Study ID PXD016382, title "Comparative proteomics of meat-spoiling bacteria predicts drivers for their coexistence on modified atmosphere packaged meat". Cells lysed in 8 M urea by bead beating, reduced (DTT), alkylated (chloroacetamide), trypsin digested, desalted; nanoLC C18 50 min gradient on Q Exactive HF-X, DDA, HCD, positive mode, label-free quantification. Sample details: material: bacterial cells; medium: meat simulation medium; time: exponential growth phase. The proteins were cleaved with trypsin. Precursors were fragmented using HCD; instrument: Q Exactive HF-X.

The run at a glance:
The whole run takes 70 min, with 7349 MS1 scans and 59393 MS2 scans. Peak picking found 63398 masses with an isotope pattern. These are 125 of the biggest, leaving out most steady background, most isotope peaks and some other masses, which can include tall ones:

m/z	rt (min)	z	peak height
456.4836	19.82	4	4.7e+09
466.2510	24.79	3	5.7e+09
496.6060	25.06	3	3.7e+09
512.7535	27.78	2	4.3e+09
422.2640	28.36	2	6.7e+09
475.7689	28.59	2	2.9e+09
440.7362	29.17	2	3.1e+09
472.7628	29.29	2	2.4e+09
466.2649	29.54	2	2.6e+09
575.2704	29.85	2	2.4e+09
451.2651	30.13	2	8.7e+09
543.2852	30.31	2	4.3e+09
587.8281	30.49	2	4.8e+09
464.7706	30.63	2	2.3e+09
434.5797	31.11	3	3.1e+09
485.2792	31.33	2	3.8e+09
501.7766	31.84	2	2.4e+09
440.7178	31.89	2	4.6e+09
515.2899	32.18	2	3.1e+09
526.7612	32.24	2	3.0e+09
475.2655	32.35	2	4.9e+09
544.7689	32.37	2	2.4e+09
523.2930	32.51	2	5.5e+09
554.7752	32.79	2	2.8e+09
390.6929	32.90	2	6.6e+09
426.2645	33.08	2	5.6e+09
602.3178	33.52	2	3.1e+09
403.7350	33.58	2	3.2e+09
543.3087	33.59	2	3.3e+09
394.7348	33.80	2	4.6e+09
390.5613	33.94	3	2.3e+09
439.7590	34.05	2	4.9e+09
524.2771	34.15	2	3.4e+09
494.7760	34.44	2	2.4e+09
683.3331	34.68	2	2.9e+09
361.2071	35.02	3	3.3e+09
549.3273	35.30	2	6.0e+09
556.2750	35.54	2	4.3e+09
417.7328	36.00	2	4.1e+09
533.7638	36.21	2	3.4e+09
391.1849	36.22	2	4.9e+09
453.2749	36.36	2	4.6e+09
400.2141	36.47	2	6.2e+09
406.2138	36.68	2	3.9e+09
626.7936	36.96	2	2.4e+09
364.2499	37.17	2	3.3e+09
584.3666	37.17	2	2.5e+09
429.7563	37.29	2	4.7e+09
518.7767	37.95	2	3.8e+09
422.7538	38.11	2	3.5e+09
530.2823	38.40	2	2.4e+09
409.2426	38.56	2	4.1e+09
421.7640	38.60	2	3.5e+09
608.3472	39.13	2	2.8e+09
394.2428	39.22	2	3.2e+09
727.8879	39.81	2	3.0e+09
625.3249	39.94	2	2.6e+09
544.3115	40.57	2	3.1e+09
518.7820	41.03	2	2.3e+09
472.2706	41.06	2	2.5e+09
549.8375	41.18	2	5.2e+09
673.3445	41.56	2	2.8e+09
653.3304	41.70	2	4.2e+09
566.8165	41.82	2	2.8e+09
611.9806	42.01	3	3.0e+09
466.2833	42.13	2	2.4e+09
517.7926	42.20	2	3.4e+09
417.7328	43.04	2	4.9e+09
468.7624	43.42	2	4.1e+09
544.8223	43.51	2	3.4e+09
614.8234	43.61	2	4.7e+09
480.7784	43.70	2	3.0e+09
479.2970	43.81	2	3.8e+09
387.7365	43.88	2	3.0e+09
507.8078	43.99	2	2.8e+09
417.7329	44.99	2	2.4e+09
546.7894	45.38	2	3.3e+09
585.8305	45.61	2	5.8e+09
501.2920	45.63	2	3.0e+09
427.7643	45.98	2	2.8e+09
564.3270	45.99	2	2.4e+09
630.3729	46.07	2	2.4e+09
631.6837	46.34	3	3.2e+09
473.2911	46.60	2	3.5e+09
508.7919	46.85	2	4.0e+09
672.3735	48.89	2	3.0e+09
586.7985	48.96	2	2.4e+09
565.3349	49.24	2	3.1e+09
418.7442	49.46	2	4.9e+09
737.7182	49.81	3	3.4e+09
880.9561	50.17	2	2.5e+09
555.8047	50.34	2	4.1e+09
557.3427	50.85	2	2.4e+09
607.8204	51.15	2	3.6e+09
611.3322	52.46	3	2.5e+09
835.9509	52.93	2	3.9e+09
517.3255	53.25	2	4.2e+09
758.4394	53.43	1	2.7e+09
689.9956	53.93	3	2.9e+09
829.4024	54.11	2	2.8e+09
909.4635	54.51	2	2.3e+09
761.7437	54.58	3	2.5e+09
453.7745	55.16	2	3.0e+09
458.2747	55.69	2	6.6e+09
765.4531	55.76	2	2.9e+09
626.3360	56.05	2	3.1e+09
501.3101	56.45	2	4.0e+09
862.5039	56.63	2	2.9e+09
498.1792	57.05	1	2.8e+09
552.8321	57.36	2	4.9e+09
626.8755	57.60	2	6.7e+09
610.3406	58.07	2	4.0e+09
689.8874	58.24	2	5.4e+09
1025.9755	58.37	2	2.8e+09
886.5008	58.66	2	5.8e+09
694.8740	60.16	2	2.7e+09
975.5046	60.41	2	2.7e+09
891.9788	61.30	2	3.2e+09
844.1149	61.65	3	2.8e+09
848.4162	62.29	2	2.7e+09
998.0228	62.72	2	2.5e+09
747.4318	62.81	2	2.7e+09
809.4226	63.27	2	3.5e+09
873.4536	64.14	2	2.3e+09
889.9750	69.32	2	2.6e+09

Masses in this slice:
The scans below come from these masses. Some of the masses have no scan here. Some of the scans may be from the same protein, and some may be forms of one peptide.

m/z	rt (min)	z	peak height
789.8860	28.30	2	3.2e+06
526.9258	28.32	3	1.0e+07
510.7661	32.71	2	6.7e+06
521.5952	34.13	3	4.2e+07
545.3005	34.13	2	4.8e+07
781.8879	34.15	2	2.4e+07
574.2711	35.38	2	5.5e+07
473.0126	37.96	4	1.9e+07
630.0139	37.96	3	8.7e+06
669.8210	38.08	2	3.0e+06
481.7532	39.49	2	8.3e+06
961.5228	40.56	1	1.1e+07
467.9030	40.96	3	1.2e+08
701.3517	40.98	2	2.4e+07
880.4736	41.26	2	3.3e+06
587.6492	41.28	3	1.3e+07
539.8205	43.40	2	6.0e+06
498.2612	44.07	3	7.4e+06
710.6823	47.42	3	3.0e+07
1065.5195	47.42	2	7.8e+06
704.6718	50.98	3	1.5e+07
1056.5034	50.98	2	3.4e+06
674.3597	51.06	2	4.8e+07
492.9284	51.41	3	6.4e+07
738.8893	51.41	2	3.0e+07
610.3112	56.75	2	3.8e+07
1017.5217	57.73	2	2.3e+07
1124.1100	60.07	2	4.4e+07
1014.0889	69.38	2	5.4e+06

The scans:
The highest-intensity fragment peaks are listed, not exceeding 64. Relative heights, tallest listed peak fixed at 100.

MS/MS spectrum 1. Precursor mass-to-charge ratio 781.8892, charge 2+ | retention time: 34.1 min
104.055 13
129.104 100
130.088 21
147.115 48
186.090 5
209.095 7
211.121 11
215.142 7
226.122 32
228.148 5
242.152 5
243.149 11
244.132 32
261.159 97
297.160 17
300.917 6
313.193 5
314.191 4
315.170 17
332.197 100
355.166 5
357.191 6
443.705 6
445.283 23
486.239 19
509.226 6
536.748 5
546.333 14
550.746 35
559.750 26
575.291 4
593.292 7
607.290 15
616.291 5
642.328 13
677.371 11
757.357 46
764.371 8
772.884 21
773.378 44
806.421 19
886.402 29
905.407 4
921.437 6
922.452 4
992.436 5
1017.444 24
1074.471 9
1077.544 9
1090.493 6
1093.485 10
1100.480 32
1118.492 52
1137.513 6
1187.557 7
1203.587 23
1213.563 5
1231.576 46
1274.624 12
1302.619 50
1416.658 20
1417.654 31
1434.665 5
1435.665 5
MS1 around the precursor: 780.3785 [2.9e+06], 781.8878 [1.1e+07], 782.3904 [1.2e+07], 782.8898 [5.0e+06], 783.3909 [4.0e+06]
Ranked matches:
#1 AREEGVDEMTIANK | 0.99
Assigned peaks:
imm(M)	104.055
y1-H2O+	129.104
y1-NH3+	130.088
y1+	147.115
AN internal	186.090
b2-NH3+	211.121
TI internal	215.142
b2+	228.148
y2-H2O+	243.149
y2-NH3+	244.132
y2+	261.159
y3-NH3+	315.170
y3+	332.197
b3+	357.191
b8++	443.705
y4+	445.283
b4+	486.239
b9++	509.226
y5+	546.333
b10-H2O++	550.746
b10++	559.750
b11-H2O++	607.290
b11++	616.291
b6+	642.328
y6+	677.371
b7+	757.357
precursor-H2O++	772.884
precursor-NH3++	773.378
y7+	806.421
b8+	886.402
y8+	921.437
b9+	1017.444
y10+	1077.544
a10+	1090.493
b10-H2O+	1100.480
b10+	1118.492
a11+	1203.587
b11-H2O+	1213.563
b11+	1231.576
a12+	1274.624
b12+	1302.619
b13+	1416.658
b13+ iso1	1417.654

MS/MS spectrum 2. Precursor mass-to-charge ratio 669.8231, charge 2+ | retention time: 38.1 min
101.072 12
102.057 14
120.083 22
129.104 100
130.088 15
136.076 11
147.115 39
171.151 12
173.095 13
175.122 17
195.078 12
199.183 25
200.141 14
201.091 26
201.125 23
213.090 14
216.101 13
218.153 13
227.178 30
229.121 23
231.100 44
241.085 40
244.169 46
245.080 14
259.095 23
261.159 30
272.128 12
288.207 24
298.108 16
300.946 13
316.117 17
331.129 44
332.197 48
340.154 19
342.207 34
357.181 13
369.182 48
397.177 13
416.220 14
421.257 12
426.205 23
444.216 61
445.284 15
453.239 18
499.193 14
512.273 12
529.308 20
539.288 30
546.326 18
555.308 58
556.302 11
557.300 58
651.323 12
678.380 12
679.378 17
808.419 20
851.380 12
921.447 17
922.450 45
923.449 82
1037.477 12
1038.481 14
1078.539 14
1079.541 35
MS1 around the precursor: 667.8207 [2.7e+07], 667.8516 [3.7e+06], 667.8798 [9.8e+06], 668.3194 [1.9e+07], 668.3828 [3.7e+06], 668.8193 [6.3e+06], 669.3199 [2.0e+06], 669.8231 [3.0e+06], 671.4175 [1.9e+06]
Ranked matches:
#1 EEGVDEMTIANK isolated at M+3 | 0.99
Assigned peaks:
a1+	102.057
y1-H2O+	129.104
y1-NH3+	130.088
y1+	147.115
a2+	231.100
b2-H2O+	241.085
b2+	259.095
y2+	261.159
GVD internal	272.128
b3-H2O+	298.108
b3+	316.117
y3+	332.197
b4-H2O+	397.177
y4+	445.284
y5-NH3+	529.308
y5+	546.326
y8+	921.447
y8+ iso1	922.450
y8+ iso2	923.449

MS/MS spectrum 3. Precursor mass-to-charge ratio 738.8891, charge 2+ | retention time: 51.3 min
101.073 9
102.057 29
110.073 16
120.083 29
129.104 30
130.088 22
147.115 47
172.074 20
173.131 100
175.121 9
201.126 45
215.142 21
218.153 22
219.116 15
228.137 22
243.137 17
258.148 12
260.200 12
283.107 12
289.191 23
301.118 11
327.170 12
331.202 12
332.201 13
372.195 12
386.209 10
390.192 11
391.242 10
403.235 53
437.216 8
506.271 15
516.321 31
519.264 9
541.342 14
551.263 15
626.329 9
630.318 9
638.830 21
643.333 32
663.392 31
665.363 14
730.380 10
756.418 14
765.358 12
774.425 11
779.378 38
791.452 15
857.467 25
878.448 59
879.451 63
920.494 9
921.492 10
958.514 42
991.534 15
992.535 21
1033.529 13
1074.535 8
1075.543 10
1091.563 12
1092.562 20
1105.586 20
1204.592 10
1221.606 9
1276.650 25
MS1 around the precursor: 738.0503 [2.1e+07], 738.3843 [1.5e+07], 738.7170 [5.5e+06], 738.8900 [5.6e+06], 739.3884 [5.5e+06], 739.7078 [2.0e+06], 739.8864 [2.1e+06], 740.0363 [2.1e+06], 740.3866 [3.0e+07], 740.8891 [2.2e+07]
Ranked matches:
#1 SLGNFTTIHDMLK | 0.99
Assigned peaks:
imm(H)	110.073
imm(F)	120.083
y1-H2O+	129.104
y1-NH3+	130.088
y1+	147.115
a2+	173.131
b2+	201.126
b3+	258.148
y2+	260.200
b4+	372.195
y3+	391.242
y4+	506.271
b5+	519.264
y11-NH3++	630.318
y11++	638.830
y5+	643.333
precursor-NH3++	730.380
y6+	756.418
y7+	857.467
y8+	958.514
y9+	1105.586
y11+	1276.650
Another precursor seems to contribute: LGEHNIDVLEGNEQFINAAK [z=3] - y2+ 218.153, y3+ 289.191, y4+ 403.235, y5+ 516.321, b5+ 551.263, y6+ 663.392, b7+ 779.378, y7+ 791.452, b8+ 878.448, y8+ 920.494, b9+ 991.534, y10+ 1091.563

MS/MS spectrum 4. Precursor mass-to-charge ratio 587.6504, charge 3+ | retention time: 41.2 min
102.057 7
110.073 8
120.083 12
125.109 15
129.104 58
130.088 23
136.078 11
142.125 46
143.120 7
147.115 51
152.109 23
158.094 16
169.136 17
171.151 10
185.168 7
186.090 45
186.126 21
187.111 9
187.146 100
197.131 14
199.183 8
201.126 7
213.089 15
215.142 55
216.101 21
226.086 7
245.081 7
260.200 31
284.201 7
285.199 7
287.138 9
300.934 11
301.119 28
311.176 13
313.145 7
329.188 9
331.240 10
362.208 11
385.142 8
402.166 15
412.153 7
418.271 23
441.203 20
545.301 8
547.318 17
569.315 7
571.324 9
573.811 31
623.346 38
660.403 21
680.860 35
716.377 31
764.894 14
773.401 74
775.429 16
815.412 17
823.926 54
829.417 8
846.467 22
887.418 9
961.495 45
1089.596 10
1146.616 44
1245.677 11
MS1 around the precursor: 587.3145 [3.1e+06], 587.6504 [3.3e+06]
Ranked matches:
#1 LTNADVGKDADLESAIK isolated at M+1 | 0.99
Assigned peaks:
imm(E)	102.057
y1-H2O+	129.104
y1-NH3+	130.088
y1+	147.115
NA-CO internal	158.094
NA internal	186.090
GK internal	186.126
a2+	187.146
b2-H2O+	197.131
y4-NH3++	201.126
b2+	215.142
TN internal	216.101
y2+	260.200
TNA internal	287.138
NAD internal	301.119
b3-H2O+	311.176
b3+	329.188
y3+	331.240
TNAD internal	402.166
y4+	418.271
y10++	545.301
y5+	547.318
y11++	573.811
y12++	623.346
y6+	660.403
y13++	680.860
y14++	716.377
y15-NH3++	764.894
y15++	773.401
y7+	775.429
y16-NH3++	815.412
y16++	823.926
y8+	846.467
y9+	961.495
y10+	1089.596
y11+	1146.616
y12+	1245.677

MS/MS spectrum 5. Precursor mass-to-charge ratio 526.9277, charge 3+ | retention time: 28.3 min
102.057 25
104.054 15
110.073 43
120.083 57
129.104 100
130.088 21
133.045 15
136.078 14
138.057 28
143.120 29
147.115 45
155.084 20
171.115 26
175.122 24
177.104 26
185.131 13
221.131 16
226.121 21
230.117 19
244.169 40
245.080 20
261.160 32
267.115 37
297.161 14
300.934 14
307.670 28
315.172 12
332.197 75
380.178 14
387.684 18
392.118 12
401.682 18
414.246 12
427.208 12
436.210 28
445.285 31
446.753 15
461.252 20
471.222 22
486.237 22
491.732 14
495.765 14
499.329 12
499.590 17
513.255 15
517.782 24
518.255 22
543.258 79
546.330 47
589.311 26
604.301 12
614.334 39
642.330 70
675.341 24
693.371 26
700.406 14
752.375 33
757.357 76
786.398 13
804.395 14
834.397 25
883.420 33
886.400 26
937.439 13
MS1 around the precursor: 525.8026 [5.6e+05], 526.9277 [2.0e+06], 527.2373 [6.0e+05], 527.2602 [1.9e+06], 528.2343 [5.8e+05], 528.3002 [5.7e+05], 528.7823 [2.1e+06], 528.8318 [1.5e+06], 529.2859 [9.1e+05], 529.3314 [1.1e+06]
Compared with scan 1, this peptide measures about 16.00 Da heavier. The peaks in common include scan 1's b6+, b7+, b8+, y1+, y2+, y3+, y4+ and y5+. Shifted by that mass: scan 1's y6+ to 693.371, y8+ to 937.439.
Ranked matches:
#1 AREEGVDEM(+15.99)TIANK | 0.99
Assigned peaks:
imm(E)	102.057
imm(M)	104.054
y1-H2O+	129.104
y1-NH3+	130.088
y1+	147.115
y2+	261.160
y3-NH3+	315.172
y3+	332.197
DEM(+15.99) internal	392.118
y4+	445.285
b4+	486.237
b5+	543.258
y5+	546.330
a6+	614.334
b6+	642.330
y6+	693.371
b7+	757.357
y7-H2O+	804.395
b8+	886.400
y8+	937.439

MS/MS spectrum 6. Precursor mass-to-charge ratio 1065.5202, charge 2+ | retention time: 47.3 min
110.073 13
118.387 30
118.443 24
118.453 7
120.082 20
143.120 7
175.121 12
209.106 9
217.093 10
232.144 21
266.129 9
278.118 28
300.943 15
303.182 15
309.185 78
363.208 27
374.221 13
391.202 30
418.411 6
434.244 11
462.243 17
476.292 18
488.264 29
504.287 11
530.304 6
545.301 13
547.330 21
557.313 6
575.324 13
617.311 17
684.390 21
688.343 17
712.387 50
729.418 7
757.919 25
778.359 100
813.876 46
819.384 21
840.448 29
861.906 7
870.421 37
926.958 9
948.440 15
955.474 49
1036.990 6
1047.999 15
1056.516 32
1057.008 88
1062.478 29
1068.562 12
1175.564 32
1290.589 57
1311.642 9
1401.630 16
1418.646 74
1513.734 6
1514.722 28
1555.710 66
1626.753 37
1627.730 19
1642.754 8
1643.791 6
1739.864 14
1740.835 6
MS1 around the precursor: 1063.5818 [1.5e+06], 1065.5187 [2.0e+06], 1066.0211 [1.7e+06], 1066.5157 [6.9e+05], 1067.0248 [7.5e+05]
Ranked matches:
#1 GYGILAHQDLNEMAENAAGR | 0.99
Assigned peaks:
imm(H)	110.073
y1+	175.121
AH internal	209.106
y2+	232.144
HQ internal	266.129
b3+	278.118
y3+	303.182
a4+	363.208
y4+	374.221
b4+	391.202
a5+	476.292
y5+	488.264
b5+	504.287
a6+	547.330
b6-H2O+	557.313
b6+	575.324
y6+	617.311
a7+	684.390
y7+	688.343
b7+	712.387
y14++	778.359
y15++	813.876
y8+	819.384
b8+	840.448
y16-NH3++	861.906
y16++	870.421
y17++	926.958
y9+	948.440
b9+	955.474
precursor-H2O++	1056.516
precursor-NH3++	1057.008
y10+	1062.478
b10+	1068.562
y11+	1175.564
y12+	1290.589
b12+	1311.642
y13-NH3+	1401.630
y13+	1418.646
b14+	1513.734
y14+	1555.710
y15+	1626.753
b15+	1642.754

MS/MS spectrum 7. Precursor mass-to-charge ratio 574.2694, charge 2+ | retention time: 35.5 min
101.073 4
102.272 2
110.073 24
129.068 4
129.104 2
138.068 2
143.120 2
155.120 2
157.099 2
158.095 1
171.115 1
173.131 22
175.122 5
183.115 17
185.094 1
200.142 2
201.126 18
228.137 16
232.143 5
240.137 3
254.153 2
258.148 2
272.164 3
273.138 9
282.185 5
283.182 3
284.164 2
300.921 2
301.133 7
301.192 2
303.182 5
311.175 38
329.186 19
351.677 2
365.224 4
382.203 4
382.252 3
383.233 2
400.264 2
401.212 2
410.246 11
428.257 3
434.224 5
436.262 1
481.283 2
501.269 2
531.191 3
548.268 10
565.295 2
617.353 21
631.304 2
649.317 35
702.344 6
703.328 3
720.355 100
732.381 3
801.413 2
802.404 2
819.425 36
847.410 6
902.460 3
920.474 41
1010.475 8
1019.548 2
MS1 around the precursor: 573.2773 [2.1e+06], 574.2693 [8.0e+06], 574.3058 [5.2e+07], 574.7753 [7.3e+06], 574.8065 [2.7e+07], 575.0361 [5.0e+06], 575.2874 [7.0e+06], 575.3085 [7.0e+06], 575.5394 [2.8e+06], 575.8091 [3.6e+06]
Ranked matches:
#1 HYDDPMTIR | 0.99
Assigned peaks:
imm(H)	110.073
y1-NH3+	158.095
y1+	175.122
a2+	273.138
b2+	301.133
b4+	531.191
y5+	617.353
y6+	732.381
y7+	847.410
y8+	1010.475
Another precursor seems to contribute: GAVTVATNMAGR [z=2] - b2+ 129.068, b3+ 228.137, y2+ 232.143, y3+ 303.182, b4+ 329.186, b5+ 428.257, y4+ 434.224, y5+ 548.268, y6+ 649.317, y7+ 720.355, y8+ 819.425, y9+ 920.474, y10+ 1019.548

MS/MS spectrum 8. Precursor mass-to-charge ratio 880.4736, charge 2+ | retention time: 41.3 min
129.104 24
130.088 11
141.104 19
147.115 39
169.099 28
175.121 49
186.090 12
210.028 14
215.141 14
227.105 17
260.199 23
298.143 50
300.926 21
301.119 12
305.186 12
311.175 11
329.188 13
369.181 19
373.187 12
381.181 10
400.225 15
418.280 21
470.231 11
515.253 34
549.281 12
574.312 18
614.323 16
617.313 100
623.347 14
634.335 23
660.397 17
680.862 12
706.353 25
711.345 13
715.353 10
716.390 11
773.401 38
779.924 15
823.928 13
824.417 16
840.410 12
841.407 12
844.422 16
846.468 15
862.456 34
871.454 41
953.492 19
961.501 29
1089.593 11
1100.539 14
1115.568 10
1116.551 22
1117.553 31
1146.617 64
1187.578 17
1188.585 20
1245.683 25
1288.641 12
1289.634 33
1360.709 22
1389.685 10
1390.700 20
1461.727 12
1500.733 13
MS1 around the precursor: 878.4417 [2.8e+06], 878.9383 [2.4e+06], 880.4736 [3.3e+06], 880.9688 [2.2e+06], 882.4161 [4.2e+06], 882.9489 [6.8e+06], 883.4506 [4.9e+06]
Ranked matches:
#1 LTNADVGKDADLESAIK | 0.90
Assigned peaks:
y1-H2O+	129.104
y1-NH3+	130.088
y1+	147.115
b2+	215.141
y2+	260.199
NAD internal	301.119
b3-H2O+	311.175
b3+	329.188
b4+	400.225
b5+	515.253
b6+	614.323
y12++	623.347
y6+	660.397
y13++	680.862
b14-H2O++	706.353
b14++	715.353
y15++	773.401
y16++	823.928
y8+	846.468
y9+	961.501
y10+	1089.593
b11+	1100.539
y11+	1146.617
y12+	1245.683
y13+	1360.709
b15+	1500.733

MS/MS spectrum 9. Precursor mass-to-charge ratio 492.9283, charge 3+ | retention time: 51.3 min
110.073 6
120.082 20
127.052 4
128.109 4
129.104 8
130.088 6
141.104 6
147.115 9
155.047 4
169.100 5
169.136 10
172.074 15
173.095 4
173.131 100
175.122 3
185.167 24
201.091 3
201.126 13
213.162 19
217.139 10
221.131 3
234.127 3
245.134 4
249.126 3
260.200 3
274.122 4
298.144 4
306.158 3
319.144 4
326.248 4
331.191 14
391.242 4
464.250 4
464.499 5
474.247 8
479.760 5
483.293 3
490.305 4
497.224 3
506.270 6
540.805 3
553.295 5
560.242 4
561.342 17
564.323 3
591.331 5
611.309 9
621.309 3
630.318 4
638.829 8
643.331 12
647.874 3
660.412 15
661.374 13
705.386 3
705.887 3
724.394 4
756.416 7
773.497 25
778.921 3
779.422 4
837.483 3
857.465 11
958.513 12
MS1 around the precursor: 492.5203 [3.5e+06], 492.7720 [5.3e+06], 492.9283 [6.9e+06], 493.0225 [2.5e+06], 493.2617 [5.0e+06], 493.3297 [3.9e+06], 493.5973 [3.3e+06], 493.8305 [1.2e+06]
The same neutral mass as scan 3, at another charge and at about the same time. Shared peaks include scan 3's y2+, y3+, y4+, y5+, y6+, y7+, y8+ and y11++.
Ranked matches:
#1 SLGNFTTIHDMLK | 0.99
Assigned peaks:
imm(H)	110.073
imm(F)	120.082
y1-H2O+	129.104
y1-NH3+	130.088
y1+	147.115
GN internal	172.074
a2+	173.131
b2+	201.126
ML-CO internal	217.139
FT-CO internal	221.131
ML internal	245.134
FT internal	249.126
y2+	260.200
GNF internal	319.144
y3+	391.242
y8++	479.760
IHDM internal	497.224
y4+	506.270
y9++	553.295
y11-NH3++	630.318
y11++	638.829
y5+	643.331
y6+	756.416
y7+	857.465
y8+	958.513
Another precursor seems to contribute: LPAEFDLTDKLIHGQNR [z=4] - y1+ 175.122, y4+ 474.247, y5+ 611.309, y6+ 724.394, y7+ 837.483

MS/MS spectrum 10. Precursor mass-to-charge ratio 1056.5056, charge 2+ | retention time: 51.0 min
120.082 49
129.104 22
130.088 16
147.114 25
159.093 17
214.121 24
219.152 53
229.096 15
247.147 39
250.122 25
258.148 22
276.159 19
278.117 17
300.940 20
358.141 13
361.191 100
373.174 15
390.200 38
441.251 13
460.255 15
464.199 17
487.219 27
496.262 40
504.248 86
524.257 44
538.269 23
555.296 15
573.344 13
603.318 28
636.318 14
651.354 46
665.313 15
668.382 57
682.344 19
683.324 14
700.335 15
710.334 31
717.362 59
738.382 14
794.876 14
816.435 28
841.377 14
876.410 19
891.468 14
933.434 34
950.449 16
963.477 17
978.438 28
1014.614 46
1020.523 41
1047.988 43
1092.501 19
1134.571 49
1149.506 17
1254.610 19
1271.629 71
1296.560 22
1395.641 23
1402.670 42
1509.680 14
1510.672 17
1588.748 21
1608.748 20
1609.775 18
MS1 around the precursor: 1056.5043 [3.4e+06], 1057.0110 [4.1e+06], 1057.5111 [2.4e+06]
Ranked matches:
#1 FVNYWMHNGFVNVNNEK | 0.99
Assigned peaks:
imm(F)	120.082
y1-H2O+	129.104
y1-NH3+	130.088
y1+	147.114
imm(W)	159.093
VN internal	214.121
a2+	219.152
NN internal	229.096
b2+	247.147
NY-CO internal	250.122
y2-H2O+	258.148
y2+	276.159
NY internal	278.117
NNE internal	358.141
b3+	361.191
y3-NH3+	373.174
y3+	390.200
NYW internal	464.199
y4-NH3+	487.219
a4+	496.262
y4+	504.248
b4+	524.257
y5+	603.318
y11++	636.318
a5+	682.344
y6-NH3+	700.335
b5+	710.334
y6+	717.362
y13++	794.876
y7+	816.435
b6+	841.377
y14++	876.410
y15++	933.434
a7+	950.449
b7+	978.438
y9+	1020.523
precursor-NH3++	1047.988
y10+	1134.571
b9+	1149.506
y11-NH3+	1254.610
y11+	1271.629
b10+	1296.560
b11+	1395.641
y12+	1402.670
b12+	1509.680
b12+ iso1	1510.672
y13+	1588.748
b13+	1608.748

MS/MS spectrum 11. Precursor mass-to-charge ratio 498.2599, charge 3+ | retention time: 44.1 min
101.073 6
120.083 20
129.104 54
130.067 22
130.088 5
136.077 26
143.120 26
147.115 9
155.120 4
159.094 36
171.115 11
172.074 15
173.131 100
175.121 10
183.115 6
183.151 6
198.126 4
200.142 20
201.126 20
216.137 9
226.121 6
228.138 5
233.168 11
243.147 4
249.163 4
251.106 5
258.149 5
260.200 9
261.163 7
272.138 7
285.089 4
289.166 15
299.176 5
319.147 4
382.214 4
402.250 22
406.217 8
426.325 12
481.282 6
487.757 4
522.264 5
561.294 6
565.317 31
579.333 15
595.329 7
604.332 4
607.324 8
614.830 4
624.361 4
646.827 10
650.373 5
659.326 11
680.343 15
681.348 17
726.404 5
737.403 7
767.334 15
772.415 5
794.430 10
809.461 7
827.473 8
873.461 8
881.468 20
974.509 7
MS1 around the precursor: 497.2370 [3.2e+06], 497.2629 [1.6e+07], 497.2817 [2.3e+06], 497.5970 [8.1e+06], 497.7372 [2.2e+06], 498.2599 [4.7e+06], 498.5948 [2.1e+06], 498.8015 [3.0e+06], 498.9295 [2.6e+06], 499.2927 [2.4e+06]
Compared with scan 3, the neutral mass is about 15.99 Da heavier. Recurring here: that scan's b2+, b3+, y1+ and y2+. Moved by the same mass: scan 3's y4+ to 522.264, y5+ to 659.326, y6+ to 772.415, y7+ to 873.461, y8+ to 974.509.
Ranked matches:
#1 SLGNFTTIHDM(+15.99)LK | 0.99
Assigned peaks:
imm(F)	120.083
y1-H2O+	129.104
y1-NH3+	130.088
y1+	147.115
a2+	173.131
b2-H2O+	183.115
b2+	201.126
b3+	258.149
y2+	260.200
GNF internal	319.147
y8++	487.757
y4+	522.264
y9++	561.294
y5-CH4SO+	595.329
y11-CH4SO++	614.830
y11++	646.827
y5+	659.326
y6+	772.415
y7-CH4SO+	809.461
y7+	873.461
y8+	974.509

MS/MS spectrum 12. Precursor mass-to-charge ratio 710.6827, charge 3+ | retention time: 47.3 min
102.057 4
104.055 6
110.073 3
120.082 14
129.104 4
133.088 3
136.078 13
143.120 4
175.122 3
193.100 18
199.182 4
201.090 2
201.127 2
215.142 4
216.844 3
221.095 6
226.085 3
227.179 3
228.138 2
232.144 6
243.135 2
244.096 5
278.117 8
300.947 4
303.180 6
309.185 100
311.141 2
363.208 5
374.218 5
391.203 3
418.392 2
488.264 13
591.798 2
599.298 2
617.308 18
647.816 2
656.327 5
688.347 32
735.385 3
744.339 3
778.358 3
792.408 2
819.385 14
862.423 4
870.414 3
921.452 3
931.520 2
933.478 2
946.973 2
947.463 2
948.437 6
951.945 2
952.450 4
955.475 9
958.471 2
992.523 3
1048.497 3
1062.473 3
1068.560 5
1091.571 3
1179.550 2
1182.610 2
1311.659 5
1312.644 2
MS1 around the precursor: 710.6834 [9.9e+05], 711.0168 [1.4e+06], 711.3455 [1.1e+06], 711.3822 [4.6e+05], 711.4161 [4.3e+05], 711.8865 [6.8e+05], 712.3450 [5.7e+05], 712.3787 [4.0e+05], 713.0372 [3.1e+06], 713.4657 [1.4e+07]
The same neutral mass as scan 6, at another charge and at about the same time. Recurring here: scan 6's y5+, y6+, y7+, y8+, y9+, y10+, y14++ and y16++.
Ranked matches:
#1 GYGILAHQDLNEMAENAAGR | 0.99
Assigned peaks:
imm(E)	102.057
imm(M)	104.055
imm(H)	110.073
imm(Y)	136.078
y1+	175.122
a2+	193.100
IL-CO internal	199.182
AE internal	201.090
b2+	221.095
IL internal	227.179
LN internal	228.138
y2+	232.144
QD internal	244.096
b3+	278.117
y3+	303.180
a4+	363.208
y4+	374.218
b4+	391.203
y5+	488.264
b11++	591.798
y6-H2O+	599.298
y6+	617.308
b12-NH3++	647.816
b12++	656.327
y7+	688.347
y14++	778.358
y8+	819.385
y16++	870.414
y18-NH3++	946.973
y9+	948.437
b9+	955.475
y10+	1062.473
b10+	1068.560
b11+	1182.610
b12+	1311.659

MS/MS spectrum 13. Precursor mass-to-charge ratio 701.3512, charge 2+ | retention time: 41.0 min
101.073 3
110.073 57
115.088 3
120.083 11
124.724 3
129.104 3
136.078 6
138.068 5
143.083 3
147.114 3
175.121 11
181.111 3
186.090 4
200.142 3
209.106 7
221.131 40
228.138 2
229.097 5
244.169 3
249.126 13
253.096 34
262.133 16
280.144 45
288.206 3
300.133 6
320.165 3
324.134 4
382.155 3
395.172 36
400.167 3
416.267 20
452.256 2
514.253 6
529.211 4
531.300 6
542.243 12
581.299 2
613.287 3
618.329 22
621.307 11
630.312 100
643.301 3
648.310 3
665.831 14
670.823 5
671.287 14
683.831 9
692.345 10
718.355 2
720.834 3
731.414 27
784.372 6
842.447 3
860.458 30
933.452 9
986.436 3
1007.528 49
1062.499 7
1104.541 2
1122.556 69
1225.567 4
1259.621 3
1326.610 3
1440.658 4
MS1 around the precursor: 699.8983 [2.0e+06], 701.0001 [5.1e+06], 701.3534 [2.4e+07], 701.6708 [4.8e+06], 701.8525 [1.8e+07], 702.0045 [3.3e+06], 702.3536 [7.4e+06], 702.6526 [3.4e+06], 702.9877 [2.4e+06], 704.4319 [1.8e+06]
Ranked matches:
#1 AAHDFELSDQIR | 0.99
Assigned peaks:
imm(Q)	101.073
imm(H)	110.073
a2+	115.088
imm(F)	120.083
b2+	143.083
y1+	175.121
AH-CO internal	181.111
AH internal	209.106
HD internal	253.096
b3-H2O+	262.133
b3+	280.144
y2+	288.206
AHD internal	324.134
b4+	395.172
HDF internal	400.167
y3+	416.267
HDFE internal	529.211
y4+	531.300
b5+	542.243
y5+	618.329
y10-H2O++	621.307
y10++	630.312
y11++	665.831
b6+	671.287
precursor-H2O++	692.345
y6+	731.414
b7+	784.372
y7-H2O+	842.447
y7+	860.458
b9+	986.436
y8+	1007.528
y9-H2O+	1104.541
y9+	1122.556
y10+	1259.621

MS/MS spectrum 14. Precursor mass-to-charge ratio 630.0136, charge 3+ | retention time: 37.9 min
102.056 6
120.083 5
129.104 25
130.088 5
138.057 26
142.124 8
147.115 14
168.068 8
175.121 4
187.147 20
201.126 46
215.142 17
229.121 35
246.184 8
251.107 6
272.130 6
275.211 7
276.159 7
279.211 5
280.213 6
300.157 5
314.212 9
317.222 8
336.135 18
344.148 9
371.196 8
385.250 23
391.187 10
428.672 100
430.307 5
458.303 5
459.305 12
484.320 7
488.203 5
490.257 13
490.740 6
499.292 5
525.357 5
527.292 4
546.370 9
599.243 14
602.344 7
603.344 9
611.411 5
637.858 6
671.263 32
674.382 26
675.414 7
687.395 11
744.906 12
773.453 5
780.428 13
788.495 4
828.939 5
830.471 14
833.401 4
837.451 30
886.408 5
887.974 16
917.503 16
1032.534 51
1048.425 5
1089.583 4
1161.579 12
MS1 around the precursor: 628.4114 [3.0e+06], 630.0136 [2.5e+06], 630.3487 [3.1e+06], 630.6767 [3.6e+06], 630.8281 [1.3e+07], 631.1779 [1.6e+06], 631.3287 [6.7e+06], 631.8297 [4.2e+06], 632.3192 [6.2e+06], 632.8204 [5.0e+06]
Compared with scan 8, the neutral mass is about 128.09 Da heavier. The peaks in common include that scan's b2+ and y1+. Moved by the same mass, divided by the ion's charge: that scan's y6+ to 788.495 (y7+ here), y12++ to 687.395 (y13++ here), y13++ to 744.906 (y14++ here), y15++ to 837.451 (y16++ here), y16++ to 887.974 (y17++ here).
Ranked matches:
#1 LTNADVGKDADLESAIKK | 0.99
Assigned peaks:
imm(E)	102.056
y1-H2O+	129.104
y1-NH3+	130.088
y1+	147.115
a2+	187.147
b2+	215.142
DVG internal	272.130
y2+	275.211
ADL internal	300.157
y5+	546.370
y12++	637.858
y6+	675.414
y13++	687.395
y14++	744.906
y15++	780.428
y7+	788.495
y16-NH3++	828.939
y16++	837.451
y17++	887.974
Another precursor seems to contribute: VEDSGVAIVDEK [z=2] - b2+ 229.121, y2+ 276.159, b3+ 344.148, y3+ 391.187, b5+ 488.203, y4+ 490.257, y5+ 603.344, y6+ 674.382, y7+ 773.453, y8+ 830.471, y9+ 917.503, y10+ 1032.534, y11+ 1161.579

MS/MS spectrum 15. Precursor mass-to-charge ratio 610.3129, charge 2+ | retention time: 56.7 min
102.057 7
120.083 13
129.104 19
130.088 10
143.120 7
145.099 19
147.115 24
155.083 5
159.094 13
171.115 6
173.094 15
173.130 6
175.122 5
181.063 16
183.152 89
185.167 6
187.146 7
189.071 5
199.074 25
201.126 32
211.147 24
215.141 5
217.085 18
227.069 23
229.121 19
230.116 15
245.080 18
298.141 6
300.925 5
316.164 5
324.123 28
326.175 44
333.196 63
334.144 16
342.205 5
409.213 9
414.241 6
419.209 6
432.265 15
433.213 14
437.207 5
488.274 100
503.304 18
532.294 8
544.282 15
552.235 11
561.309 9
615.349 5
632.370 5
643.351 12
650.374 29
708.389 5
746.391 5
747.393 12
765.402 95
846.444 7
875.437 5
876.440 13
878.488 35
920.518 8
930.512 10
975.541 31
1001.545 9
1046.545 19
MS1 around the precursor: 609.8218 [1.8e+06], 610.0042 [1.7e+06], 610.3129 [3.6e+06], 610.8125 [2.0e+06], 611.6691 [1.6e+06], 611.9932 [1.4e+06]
Ranked matches:
#1 EDPIDFAVWK | 0.99
Assigned peaks:
a1+	102.057
imm(F)	120.083
y1-H2O+	129.104
y1-NH3+	130.088
AV-CO internal	143.120
y1+	147.115
imm(W)	159.094
AV internal	171.115
PI-CO internal	183.152
ID-CO internal	201.126
PI internal	211.147
a2+	217.085
b2-H2O+	227.069
ID internal	229.121
b2+	245.080
b3-H2O+	324.123
DPI internal	326.175
y2+	333.196
DFA internal	334.144
y3+	432.265
DFAV internal	433.213
b4-H2O+	437.207
y8++	488.274
y4+	503.304
PIDFA internal	544.282
b5-H2O+	552.235
PIDFAV internal	643.351
y5+	650.374
y6-H2O+	747.393
y6+	765.402
y7+	878.488
y8+	975.541

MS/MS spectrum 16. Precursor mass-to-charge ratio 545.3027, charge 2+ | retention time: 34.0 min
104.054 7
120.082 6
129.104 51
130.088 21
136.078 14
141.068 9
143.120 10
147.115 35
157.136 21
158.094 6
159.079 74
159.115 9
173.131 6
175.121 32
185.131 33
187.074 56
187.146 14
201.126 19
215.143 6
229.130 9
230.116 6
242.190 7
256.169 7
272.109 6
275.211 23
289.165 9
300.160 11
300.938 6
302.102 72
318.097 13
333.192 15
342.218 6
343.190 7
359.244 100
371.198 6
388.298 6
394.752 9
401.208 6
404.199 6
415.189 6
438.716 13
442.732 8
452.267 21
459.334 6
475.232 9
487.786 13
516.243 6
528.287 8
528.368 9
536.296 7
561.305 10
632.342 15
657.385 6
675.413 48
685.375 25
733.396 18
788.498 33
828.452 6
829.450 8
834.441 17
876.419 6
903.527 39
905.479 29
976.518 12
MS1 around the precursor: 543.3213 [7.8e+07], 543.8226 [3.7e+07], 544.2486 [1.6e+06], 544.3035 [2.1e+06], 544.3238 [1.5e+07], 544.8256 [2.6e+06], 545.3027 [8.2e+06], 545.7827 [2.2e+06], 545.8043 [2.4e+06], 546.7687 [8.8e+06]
Relative to scan 14, this peptide measures about 798.43 Da lighter. The peaks in common include that scan's y1+, y2+, y6+ and y7+.
Ranked matches:
#1 DADLESAIKK | 0.99
Assigned peaks:
y1-H2O+	129.104
y1-NH3+	130.088
y1+	147.115
AI-CO internal	157.136
a2+	159.079
AI internal	185.131
b2+	187.074
IK internal	242.190
y2+	275.211
ADL internal	300.160
b3+	302.102
y3+	388.298
y7++	394.752
LESA internal	401.208
b4+	415.189
y8++	452.267
y4+	459.334
y9++	487.786
precursor-H2O++	536.296
y6+	675.413
y7+	788.498
y8+	903.527

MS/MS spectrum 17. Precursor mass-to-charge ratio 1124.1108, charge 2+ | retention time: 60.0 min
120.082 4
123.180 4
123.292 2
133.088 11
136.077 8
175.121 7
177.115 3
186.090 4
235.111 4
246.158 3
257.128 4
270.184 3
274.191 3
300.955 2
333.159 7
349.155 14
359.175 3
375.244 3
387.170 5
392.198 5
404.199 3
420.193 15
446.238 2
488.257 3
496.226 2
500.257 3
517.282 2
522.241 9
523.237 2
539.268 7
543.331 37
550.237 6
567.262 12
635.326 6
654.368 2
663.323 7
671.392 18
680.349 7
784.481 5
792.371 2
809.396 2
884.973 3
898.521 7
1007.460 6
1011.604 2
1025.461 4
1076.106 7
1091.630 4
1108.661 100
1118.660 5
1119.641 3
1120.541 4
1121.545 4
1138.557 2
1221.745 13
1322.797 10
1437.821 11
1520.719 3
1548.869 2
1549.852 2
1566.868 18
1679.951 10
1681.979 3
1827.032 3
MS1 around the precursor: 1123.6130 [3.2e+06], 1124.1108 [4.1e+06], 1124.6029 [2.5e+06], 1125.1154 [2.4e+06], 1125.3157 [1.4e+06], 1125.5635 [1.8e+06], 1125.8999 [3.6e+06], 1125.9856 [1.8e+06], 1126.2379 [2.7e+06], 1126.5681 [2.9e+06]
Ranked matches:
#1 YANAFIEDTLPLNIQPATVR isolated at M+1 | 0.99
Assigned peaks:
imm(F)	120.082
imm(Y)	136.077
y1+	175.121
AN internal	186.090
b2+	235.111
ANA internal	257.128
y2+	274.191
NAF internal	333.159
b3+	349.155
y3+	375.244
a4+	392.198
ANAF internal	404.199
b4+	420.193
a5+	539.268
y5+	543.331
b5-NH3+	550.237
b5+	567.262
y6-NH3+	654.368
b6-NH3+	663.323
y6+	671.392
b6+	680.349
y7+	784.481
b7-NH3+	792.371
b7+	809.396
y8+	898.521
b9-H2O+	1007.460
y9+	1011.604
b9+	1025.461
y10-NH3+	1091.630
y10+	1108.661
b10-H2O+	1120.541
b10-H2O+ iso1	1121.545
b10+	1138.557
y11+	1221.745
y12+	1322.797
y13+	1437.821
y14-H2O+	1548.869
y14-NH3+	1549.852
y14+	1566.868
y15+	1679.951
y16+	1827.032

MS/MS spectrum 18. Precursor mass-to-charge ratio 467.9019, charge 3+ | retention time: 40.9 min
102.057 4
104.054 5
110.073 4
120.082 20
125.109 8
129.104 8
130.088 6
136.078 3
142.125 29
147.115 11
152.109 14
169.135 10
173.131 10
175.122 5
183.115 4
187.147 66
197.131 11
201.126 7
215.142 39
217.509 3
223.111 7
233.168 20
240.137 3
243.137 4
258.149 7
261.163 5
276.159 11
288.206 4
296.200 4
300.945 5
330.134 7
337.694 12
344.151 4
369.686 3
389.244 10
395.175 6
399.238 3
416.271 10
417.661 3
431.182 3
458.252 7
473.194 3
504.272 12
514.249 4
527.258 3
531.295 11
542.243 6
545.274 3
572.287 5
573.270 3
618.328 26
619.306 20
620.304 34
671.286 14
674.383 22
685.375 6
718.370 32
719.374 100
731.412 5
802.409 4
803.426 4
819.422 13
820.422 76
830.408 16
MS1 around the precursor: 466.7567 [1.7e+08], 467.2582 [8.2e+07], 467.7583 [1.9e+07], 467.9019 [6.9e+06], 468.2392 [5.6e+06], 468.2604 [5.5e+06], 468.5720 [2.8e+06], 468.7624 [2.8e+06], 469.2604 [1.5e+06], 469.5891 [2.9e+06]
Same neutral mass as scan 13, in a different charge state and at about the same time. Recurring here: that scan's b5+, b6+, y1+, y2+, y3+, y4+, y5+ and y6+.
Ranked matches:
#1 AAHDFELSDQIR | 0.90
Assigned peaks:
imm(E)	102.057
imm(H)	110.073
imm(F)	120.082
y1+	175.122
y2+	288.206
b4+	395.175
y3-NH3+	399.238
y3+	416.271
y8++	504.272
a5+	514.249
y4+	531.295
b5+	542.243
y5+	618.328
b6+	671.286
y6+	731.412

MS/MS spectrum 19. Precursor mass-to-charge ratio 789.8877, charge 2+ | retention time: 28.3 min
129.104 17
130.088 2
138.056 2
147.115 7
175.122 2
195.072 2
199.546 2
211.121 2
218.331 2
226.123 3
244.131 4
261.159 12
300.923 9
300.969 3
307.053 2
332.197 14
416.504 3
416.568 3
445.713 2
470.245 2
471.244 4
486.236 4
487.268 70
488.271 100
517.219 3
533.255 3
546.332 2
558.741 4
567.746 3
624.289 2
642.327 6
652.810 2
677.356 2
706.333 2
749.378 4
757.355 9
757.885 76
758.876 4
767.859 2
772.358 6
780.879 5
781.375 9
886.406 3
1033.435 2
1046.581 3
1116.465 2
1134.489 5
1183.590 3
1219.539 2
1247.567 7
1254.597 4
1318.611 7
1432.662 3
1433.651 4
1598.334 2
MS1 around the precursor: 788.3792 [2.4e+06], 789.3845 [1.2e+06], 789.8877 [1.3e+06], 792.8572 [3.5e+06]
Same neutral mass as scan 5, in a different charge state and at about the same time. Recurring here: scan 5's b4+, b6+, b7+, b8+, y1+, y2+, y3+ and y5+.
Ranked matches:
#1 AREEGVDEM(+15.99)TIANK | 0.99
Assigned peaks:
y1-H2O+	129.104
y1-NH3+	130.088
y1+	147.115
b2-NH3+	211.121
y2-NH3+	244.131
y2+	261.159
y3+	332.197
b4+	486.236
b9++	517.219
y5+	546.332
b10-H2O++	558.741
b10++	567.746
b11++	624.289
b6+	642.327
b7+	757.355
precursor-CH4SO++	757.885
precursor-H2O++	780.879
precursor-NH3++	781.375
b8+	886.406
b9+	1033.435
b10-H2O+	1116.465
b10+	1134.489
b11+	1247.567
b12+	1318.611
b13+	1432.662

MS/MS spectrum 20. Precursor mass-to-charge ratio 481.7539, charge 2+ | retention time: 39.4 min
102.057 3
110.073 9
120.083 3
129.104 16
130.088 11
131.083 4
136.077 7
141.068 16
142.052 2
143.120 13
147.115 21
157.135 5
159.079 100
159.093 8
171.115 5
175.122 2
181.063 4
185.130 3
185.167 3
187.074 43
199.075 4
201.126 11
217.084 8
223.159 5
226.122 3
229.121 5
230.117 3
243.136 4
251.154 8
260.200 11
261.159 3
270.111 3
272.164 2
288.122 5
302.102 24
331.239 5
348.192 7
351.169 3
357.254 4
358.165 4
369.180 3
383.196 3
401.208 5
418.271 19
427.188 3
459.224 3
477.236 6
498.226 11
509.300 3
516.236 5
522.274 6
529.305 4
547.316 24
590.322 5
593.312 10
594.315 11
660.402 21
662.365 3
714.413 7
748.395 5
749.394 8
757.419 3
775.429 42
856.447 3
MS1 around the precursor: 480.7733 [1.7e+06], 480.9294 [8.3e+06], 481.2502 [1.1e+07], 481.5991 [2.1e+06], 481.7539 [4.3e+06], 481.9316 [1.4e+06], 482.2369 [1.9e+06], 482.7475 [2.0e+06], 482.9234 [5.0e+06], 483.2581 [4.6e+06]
Ranked matches:
#1 DADLESAIK isolated at M+1 | 0.99
Assigned peaks:
imm(E)	102.057
y1-H2O+	129.104
y1-NH3+	130.088
y1+	147.115
AI-CO internal	157.135
a2+	159.079
AI internal	185.130
b2+	187.074
ES-H2O internal	199.075
y4-NH3++	201.126
ES internal	217.084
DL internal	229.121
LE internal	243.136
y2+	260.200
ESA-H2O internal	270.111
SAI internal	272.164
ESA internal	288.122
b3+	302.102
y3+	331.239
DLE internal	358.165
LESA internal	401.208
y4+	418.271
y5-H2O+	529.305
y5+	547.316
y6+	660.402
y7-H2O+	757.419
y7+	775.429

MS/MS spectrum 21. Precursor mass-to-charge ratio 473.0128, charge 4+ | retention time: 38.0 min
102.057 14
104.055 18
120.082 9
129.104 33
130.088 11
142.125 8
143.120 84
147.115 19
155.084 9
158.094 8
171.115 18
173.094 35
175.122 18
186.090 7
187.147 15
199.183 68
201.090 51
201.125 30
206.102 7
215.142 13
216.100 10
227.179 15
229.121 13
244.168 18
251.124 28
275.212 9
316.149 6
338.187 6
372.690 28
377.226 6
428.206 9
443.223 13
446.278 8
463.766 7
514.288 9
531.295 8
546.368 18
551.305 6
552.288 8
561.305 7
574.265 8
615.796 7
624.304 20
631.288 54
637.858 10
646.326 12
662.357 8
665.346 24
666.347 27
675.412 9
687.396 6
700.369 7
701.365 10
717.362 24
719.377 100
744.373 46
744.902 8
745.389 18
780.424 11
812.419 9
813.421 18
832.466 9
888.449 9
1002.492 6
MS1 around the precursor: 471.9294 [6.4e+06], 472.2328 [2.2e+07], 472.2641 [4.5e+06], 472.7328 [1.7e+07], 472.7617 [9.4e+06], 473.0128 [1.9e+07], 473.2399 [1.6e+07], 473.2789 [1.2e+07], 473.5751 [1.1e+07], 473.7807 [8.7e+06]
Ranked matches:
#1 LTNADVGKDADLESAIKK isolated at M+1 | 0.90
Assigned peaks:
imm(E)	102.057
y1-H2O+	129.104
y1-NH3+	130.088
y1+	147.115
a2+	187.147
b2+	215.142
y2+	275.212
y5+	546.368
y12++	637.858
y6+	675.412
y13++	687.396
y14++	744.902
y15++	780.424

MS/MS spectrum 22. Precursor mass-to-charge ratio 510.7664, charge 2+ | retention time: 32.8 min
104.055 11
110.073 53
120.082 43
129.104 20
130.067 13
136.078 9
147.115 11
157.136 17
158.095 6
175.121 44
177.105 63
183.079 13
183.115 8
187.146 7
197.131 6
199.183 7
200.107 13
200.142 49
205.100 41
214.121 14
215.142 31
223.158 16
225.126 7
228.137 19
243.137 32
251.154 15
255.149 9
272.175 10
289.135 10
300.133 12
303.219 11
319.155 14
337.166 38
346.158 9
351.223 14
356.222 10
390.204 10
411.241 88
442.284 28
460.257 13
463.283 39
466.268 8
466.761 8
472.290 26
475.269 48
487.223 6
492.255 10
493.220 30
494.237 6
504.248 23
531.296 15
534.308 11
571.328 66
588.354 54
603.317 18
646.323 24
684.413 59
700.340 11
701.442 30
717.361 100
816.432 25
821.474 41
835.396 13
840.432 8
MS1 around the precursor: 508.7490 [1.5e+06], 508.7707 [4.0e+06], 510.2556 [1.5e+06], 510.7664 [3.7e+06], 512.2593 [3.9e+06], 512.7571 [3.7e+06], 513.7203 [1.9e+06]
Compared with scan 10, the neutral mass is about 1091.48 Da lighter. Shared peaks include that scan's y1+, y3+, y4+, y5+, y6+ and y7+.
Ranked matches:
#1 GFVNVNNEK | 0.99
Assigned peaks:
imm(F)	120.082
y1-H2O+	129.104
y1+	147.115
a2+	177.105
b2+	205.100
y3+	390.204
y4-NH3+	487.223
y4+	504.248
y5+	603.317
y6-NH3+	700.340
y6+	717.361
y7+	816.432

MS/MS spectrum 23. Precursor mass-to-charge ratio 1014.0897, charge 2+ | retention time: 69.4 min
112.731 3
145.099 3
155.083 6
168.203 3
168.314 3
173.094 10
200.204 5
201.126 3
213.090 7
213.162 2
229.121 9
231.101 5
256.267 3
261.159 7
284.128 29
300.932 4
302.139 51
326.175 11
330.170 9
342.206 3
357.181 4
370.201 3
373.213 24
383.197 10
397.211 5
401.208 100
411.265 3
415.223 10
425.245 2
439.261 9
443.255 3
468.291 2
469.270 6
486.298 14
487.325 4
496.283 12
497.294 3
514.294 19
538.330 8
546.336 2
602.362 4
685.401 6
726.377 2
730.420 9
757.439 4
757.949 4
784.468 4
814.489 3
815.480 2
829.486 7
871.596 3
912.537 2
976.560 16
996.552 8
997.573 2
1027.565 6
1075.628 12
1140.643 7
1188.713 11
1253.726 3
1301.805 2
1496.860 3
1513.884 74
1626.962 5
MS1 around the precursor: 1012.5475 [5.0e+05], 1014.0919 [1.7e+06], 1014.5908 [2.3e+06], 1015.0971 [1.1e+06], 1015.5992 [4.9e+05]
Ranked matches:
#1 ATEVIPDIIVFVQDLINK | 0.99
Assigned peaks:
a2+	145.099
b2-H2O+	155.083
b2+	173.094
EV-CO internal	201.126
PD internal	213.090
VI internal	213.162
EV internal	229.121
TE internal	231.101
y2+	261.159
b3-H2O+	284.128
b3+	302.139
IPD internal	326.175
TEV internal	330.170
EVI internal	342.206
QDL internal	357.181
a4+	373.213
b4-H2O+	383.197
b4+	401.208
VIPD internal	425.245
EVIP internal	439.261
TEVI internal	443.255
a5+	486.298
y4+	487.325
b5-H2O+	496.283
b5+	514.294
PDIIV internal	538.330
y5+	602.362
PDIIVF internal	685.401
b7+	726.377
y6+	730.420
y13++	757.439
y7+	829.486
y8+	976.560
y9+	1075.628
y10+	1188.713
y11+	1301.805
y13-NH3+	1496.860
y13+	1513.884
y14+	1626.962

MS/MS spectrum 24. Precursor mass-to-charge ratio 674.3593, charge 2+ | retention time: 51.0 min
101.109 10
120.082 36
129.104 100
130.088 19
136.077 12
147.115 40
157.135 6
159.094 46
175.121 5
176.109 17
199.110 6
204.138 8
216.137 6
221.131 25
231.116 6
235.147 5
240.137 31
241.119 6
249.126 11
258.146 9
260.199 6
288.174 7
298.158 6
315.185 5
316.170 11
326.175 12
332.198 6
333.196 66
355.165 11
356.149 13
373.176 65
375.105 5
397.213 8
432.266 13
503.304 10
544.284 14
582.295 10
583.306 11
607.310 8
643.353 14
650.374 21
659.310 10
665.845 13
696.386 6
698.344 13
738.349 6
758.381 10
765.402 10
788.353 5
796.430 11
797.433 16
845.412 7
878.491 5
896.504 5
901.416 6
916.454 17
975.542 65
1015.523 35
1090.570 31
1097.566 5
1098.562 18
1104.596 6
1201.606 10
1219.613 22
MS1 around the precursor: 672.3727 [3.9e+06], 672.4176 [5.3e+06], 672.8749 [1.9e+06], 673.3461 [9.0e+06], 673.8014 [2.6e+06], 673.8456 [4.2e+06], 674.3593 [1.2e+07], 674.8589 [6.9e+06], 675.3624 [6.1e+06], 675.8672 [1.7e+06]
Relative to scan 15, this peptide measures about 128.09 Da heavier. The peaks in common include scan 15's y1+, y2+, y3+, y4+, y5+, y6+, y7+ and y8+. Moved by the same mass: that scan's b2+ to 373.176 (b3+ here).
Ranked matches:
#1 KEDPIDFAVWK | 0.99
Assigned peaks:
a1+	101.109
imm(F)	120.082
y1-H2O+	129.104
y1-NH3+	130.088
y1+	147.115
imm(W)	159.094
b2-H2O+	240.137
b2-NH3+	241.119
b2+	258.146
y2-H2O+	315.185
y2-NH3+	316.170
DPI internal	326.175
y2+	333.196
b3-H2O+	355.165
b3-NH3+	356.149
b3+	373.176
y3+	432.266
y4+	503.304
PIDFA internal	544.284
PIDFAV internal	643.353
y5+	650.374
precursor-NH3++	665.845
b6+	698.344
y6+	765.402
b7+	845.412
y7+	878.491
b8+	916.454
y8+	975.542
b9+	1015.523
y9+	1090.570
b10+	1201.606
y10+	1219.613
Another precursor seems to contribute: FTSDVTLSYQGK [z=2] - y2+ 204.138, b2+ 249.126, y3+ 332.198, y5+ 582.295, y7+ 796.430, y10+ 1097.566

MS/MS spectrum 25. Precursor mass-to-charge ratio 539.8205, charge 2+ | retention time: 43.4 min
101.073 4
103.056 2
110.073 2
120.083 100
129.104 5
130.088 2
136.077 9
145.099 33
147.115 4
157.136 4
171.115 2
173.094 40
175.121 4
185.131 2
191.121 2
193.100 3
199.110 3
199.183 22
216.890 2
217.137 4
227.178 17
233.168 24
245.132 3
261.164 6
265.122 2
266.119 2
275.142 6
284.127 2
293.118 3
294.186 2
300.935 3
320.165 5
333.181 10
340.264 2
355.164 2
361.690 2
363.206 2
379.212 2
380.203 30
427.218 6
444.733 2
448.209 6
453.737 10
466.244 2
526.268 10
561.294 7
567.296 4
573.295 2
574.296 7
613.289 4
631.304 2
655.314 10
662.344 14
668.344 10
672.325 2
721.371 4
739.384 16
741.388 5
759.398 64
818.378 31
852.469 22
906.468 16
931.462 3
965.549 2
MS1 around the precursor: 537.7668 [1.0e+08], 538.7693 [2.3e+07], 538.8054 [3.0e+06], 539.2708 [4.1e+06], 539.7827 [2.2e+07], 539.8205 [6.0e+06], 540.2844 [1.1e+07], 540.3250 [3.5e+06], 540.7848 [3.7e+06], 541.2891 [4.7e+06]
Ranked matches:
#1 LLLATTQYR | 0.90
Assigned peaks:
imm(Q)	101.073
imm(Y)	136.077
y1+	175.121
a2+	199.183
b2+	227.178
b3+	340.264
y3+	466.244
y4+	567.296
y5+	668.344
y6-H2O+	721.371
y6+	739.384
y7+	852.469
y8+	965.549
Another precursor seems to contribute: TAFPTLDGEK [z=2] - y1+ 147.115, b2+ 173.094, b3+ 320.165, y3+ 333.181, y4+ 448.209, y5+ 561.294, y6+ 662.344, y7+ 759.398, y8+ 906.468

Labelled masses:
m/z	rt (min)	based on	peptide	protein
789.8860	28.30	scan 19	AREEGVDEM(+15.99)TIANK	cysS
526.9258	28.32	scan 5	AREEGVDEM(+15.99)TIANK	cysS
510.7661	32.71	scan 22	GFVNVNNEK	cysS
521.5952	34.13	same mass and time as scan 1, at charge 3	AREEGVDEMTIANK	cysS
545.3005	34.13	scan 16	DADLESAIKK	cysS
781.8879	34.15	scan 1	AREEGVDEMTIANK	cysS
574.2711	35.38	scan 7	HYDDPMTIR	cysS
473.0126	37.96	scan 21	LTNADVGKDADLESAIKK isolated at M+1	cysS
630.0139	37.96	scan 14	LTNADVGKDADLESAIKK	cysS
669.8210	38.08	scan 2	EEGVDEMTIANK isolated at M+3	cysS
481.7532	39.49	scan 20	DADLESAIK isolated at M+1	cysS
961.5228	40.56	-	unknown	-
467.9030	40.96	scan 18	AAHDFELSDQIR	cysS
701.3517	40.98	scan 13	AAHDFELSDQIR	cysS
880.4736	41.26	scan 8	LTNADVGKDADLESAIK	cysS
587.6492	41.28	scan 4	LTNADVGKDADLESAIK isolated at M+1	cysS
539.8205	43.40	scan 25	LLLATTQYR	cysS
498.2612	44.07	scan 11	SLGNFTTIHDM(+15.99)LK	cysS
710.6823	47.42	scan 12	GYGILAHQDLNEMAENAAGR	cysS
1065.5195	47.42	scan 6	GYGILAHQDLNEMAENAAGR	cysS
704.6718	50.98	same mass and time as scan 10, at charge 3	FVNYWMHNGFVNVNNEK	cysS
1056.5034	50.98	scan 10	FVNYWMHNGFVNVNNEK	cysS
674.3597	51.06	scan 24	KEDPIDFAVWK	cysS
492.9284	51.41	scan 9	SLGNFTTIHDMLK	cysS
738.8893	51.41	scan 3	SLGNFTTIHDMLK	cysS
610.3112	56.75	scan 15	EDPIDFAVWK	cysS
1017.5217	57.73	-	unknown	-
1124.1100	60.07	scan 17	YANAFIEDTLPLNIQPATVR isolated at M+1	cysS
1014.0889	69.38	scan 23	ATEVIPDIIVFVQDLINK	cysS

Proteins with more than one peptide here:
- Scans 1, 2, 3, 4, 5, 6, 7, 8, 9, 10, 11, 12, 13, 14, 15, 16, 17, 18, 19, 20, 21, 22, 23, 24 and 25: 17 peptides of Cysteine--tRNA ligase (cysS, A0A9Q3SWX1). These scans cover residues 78-111, 114-131, 150-169, 178-188, 254-270, 274-304, 335-352 and 436-447 of its 469 residues.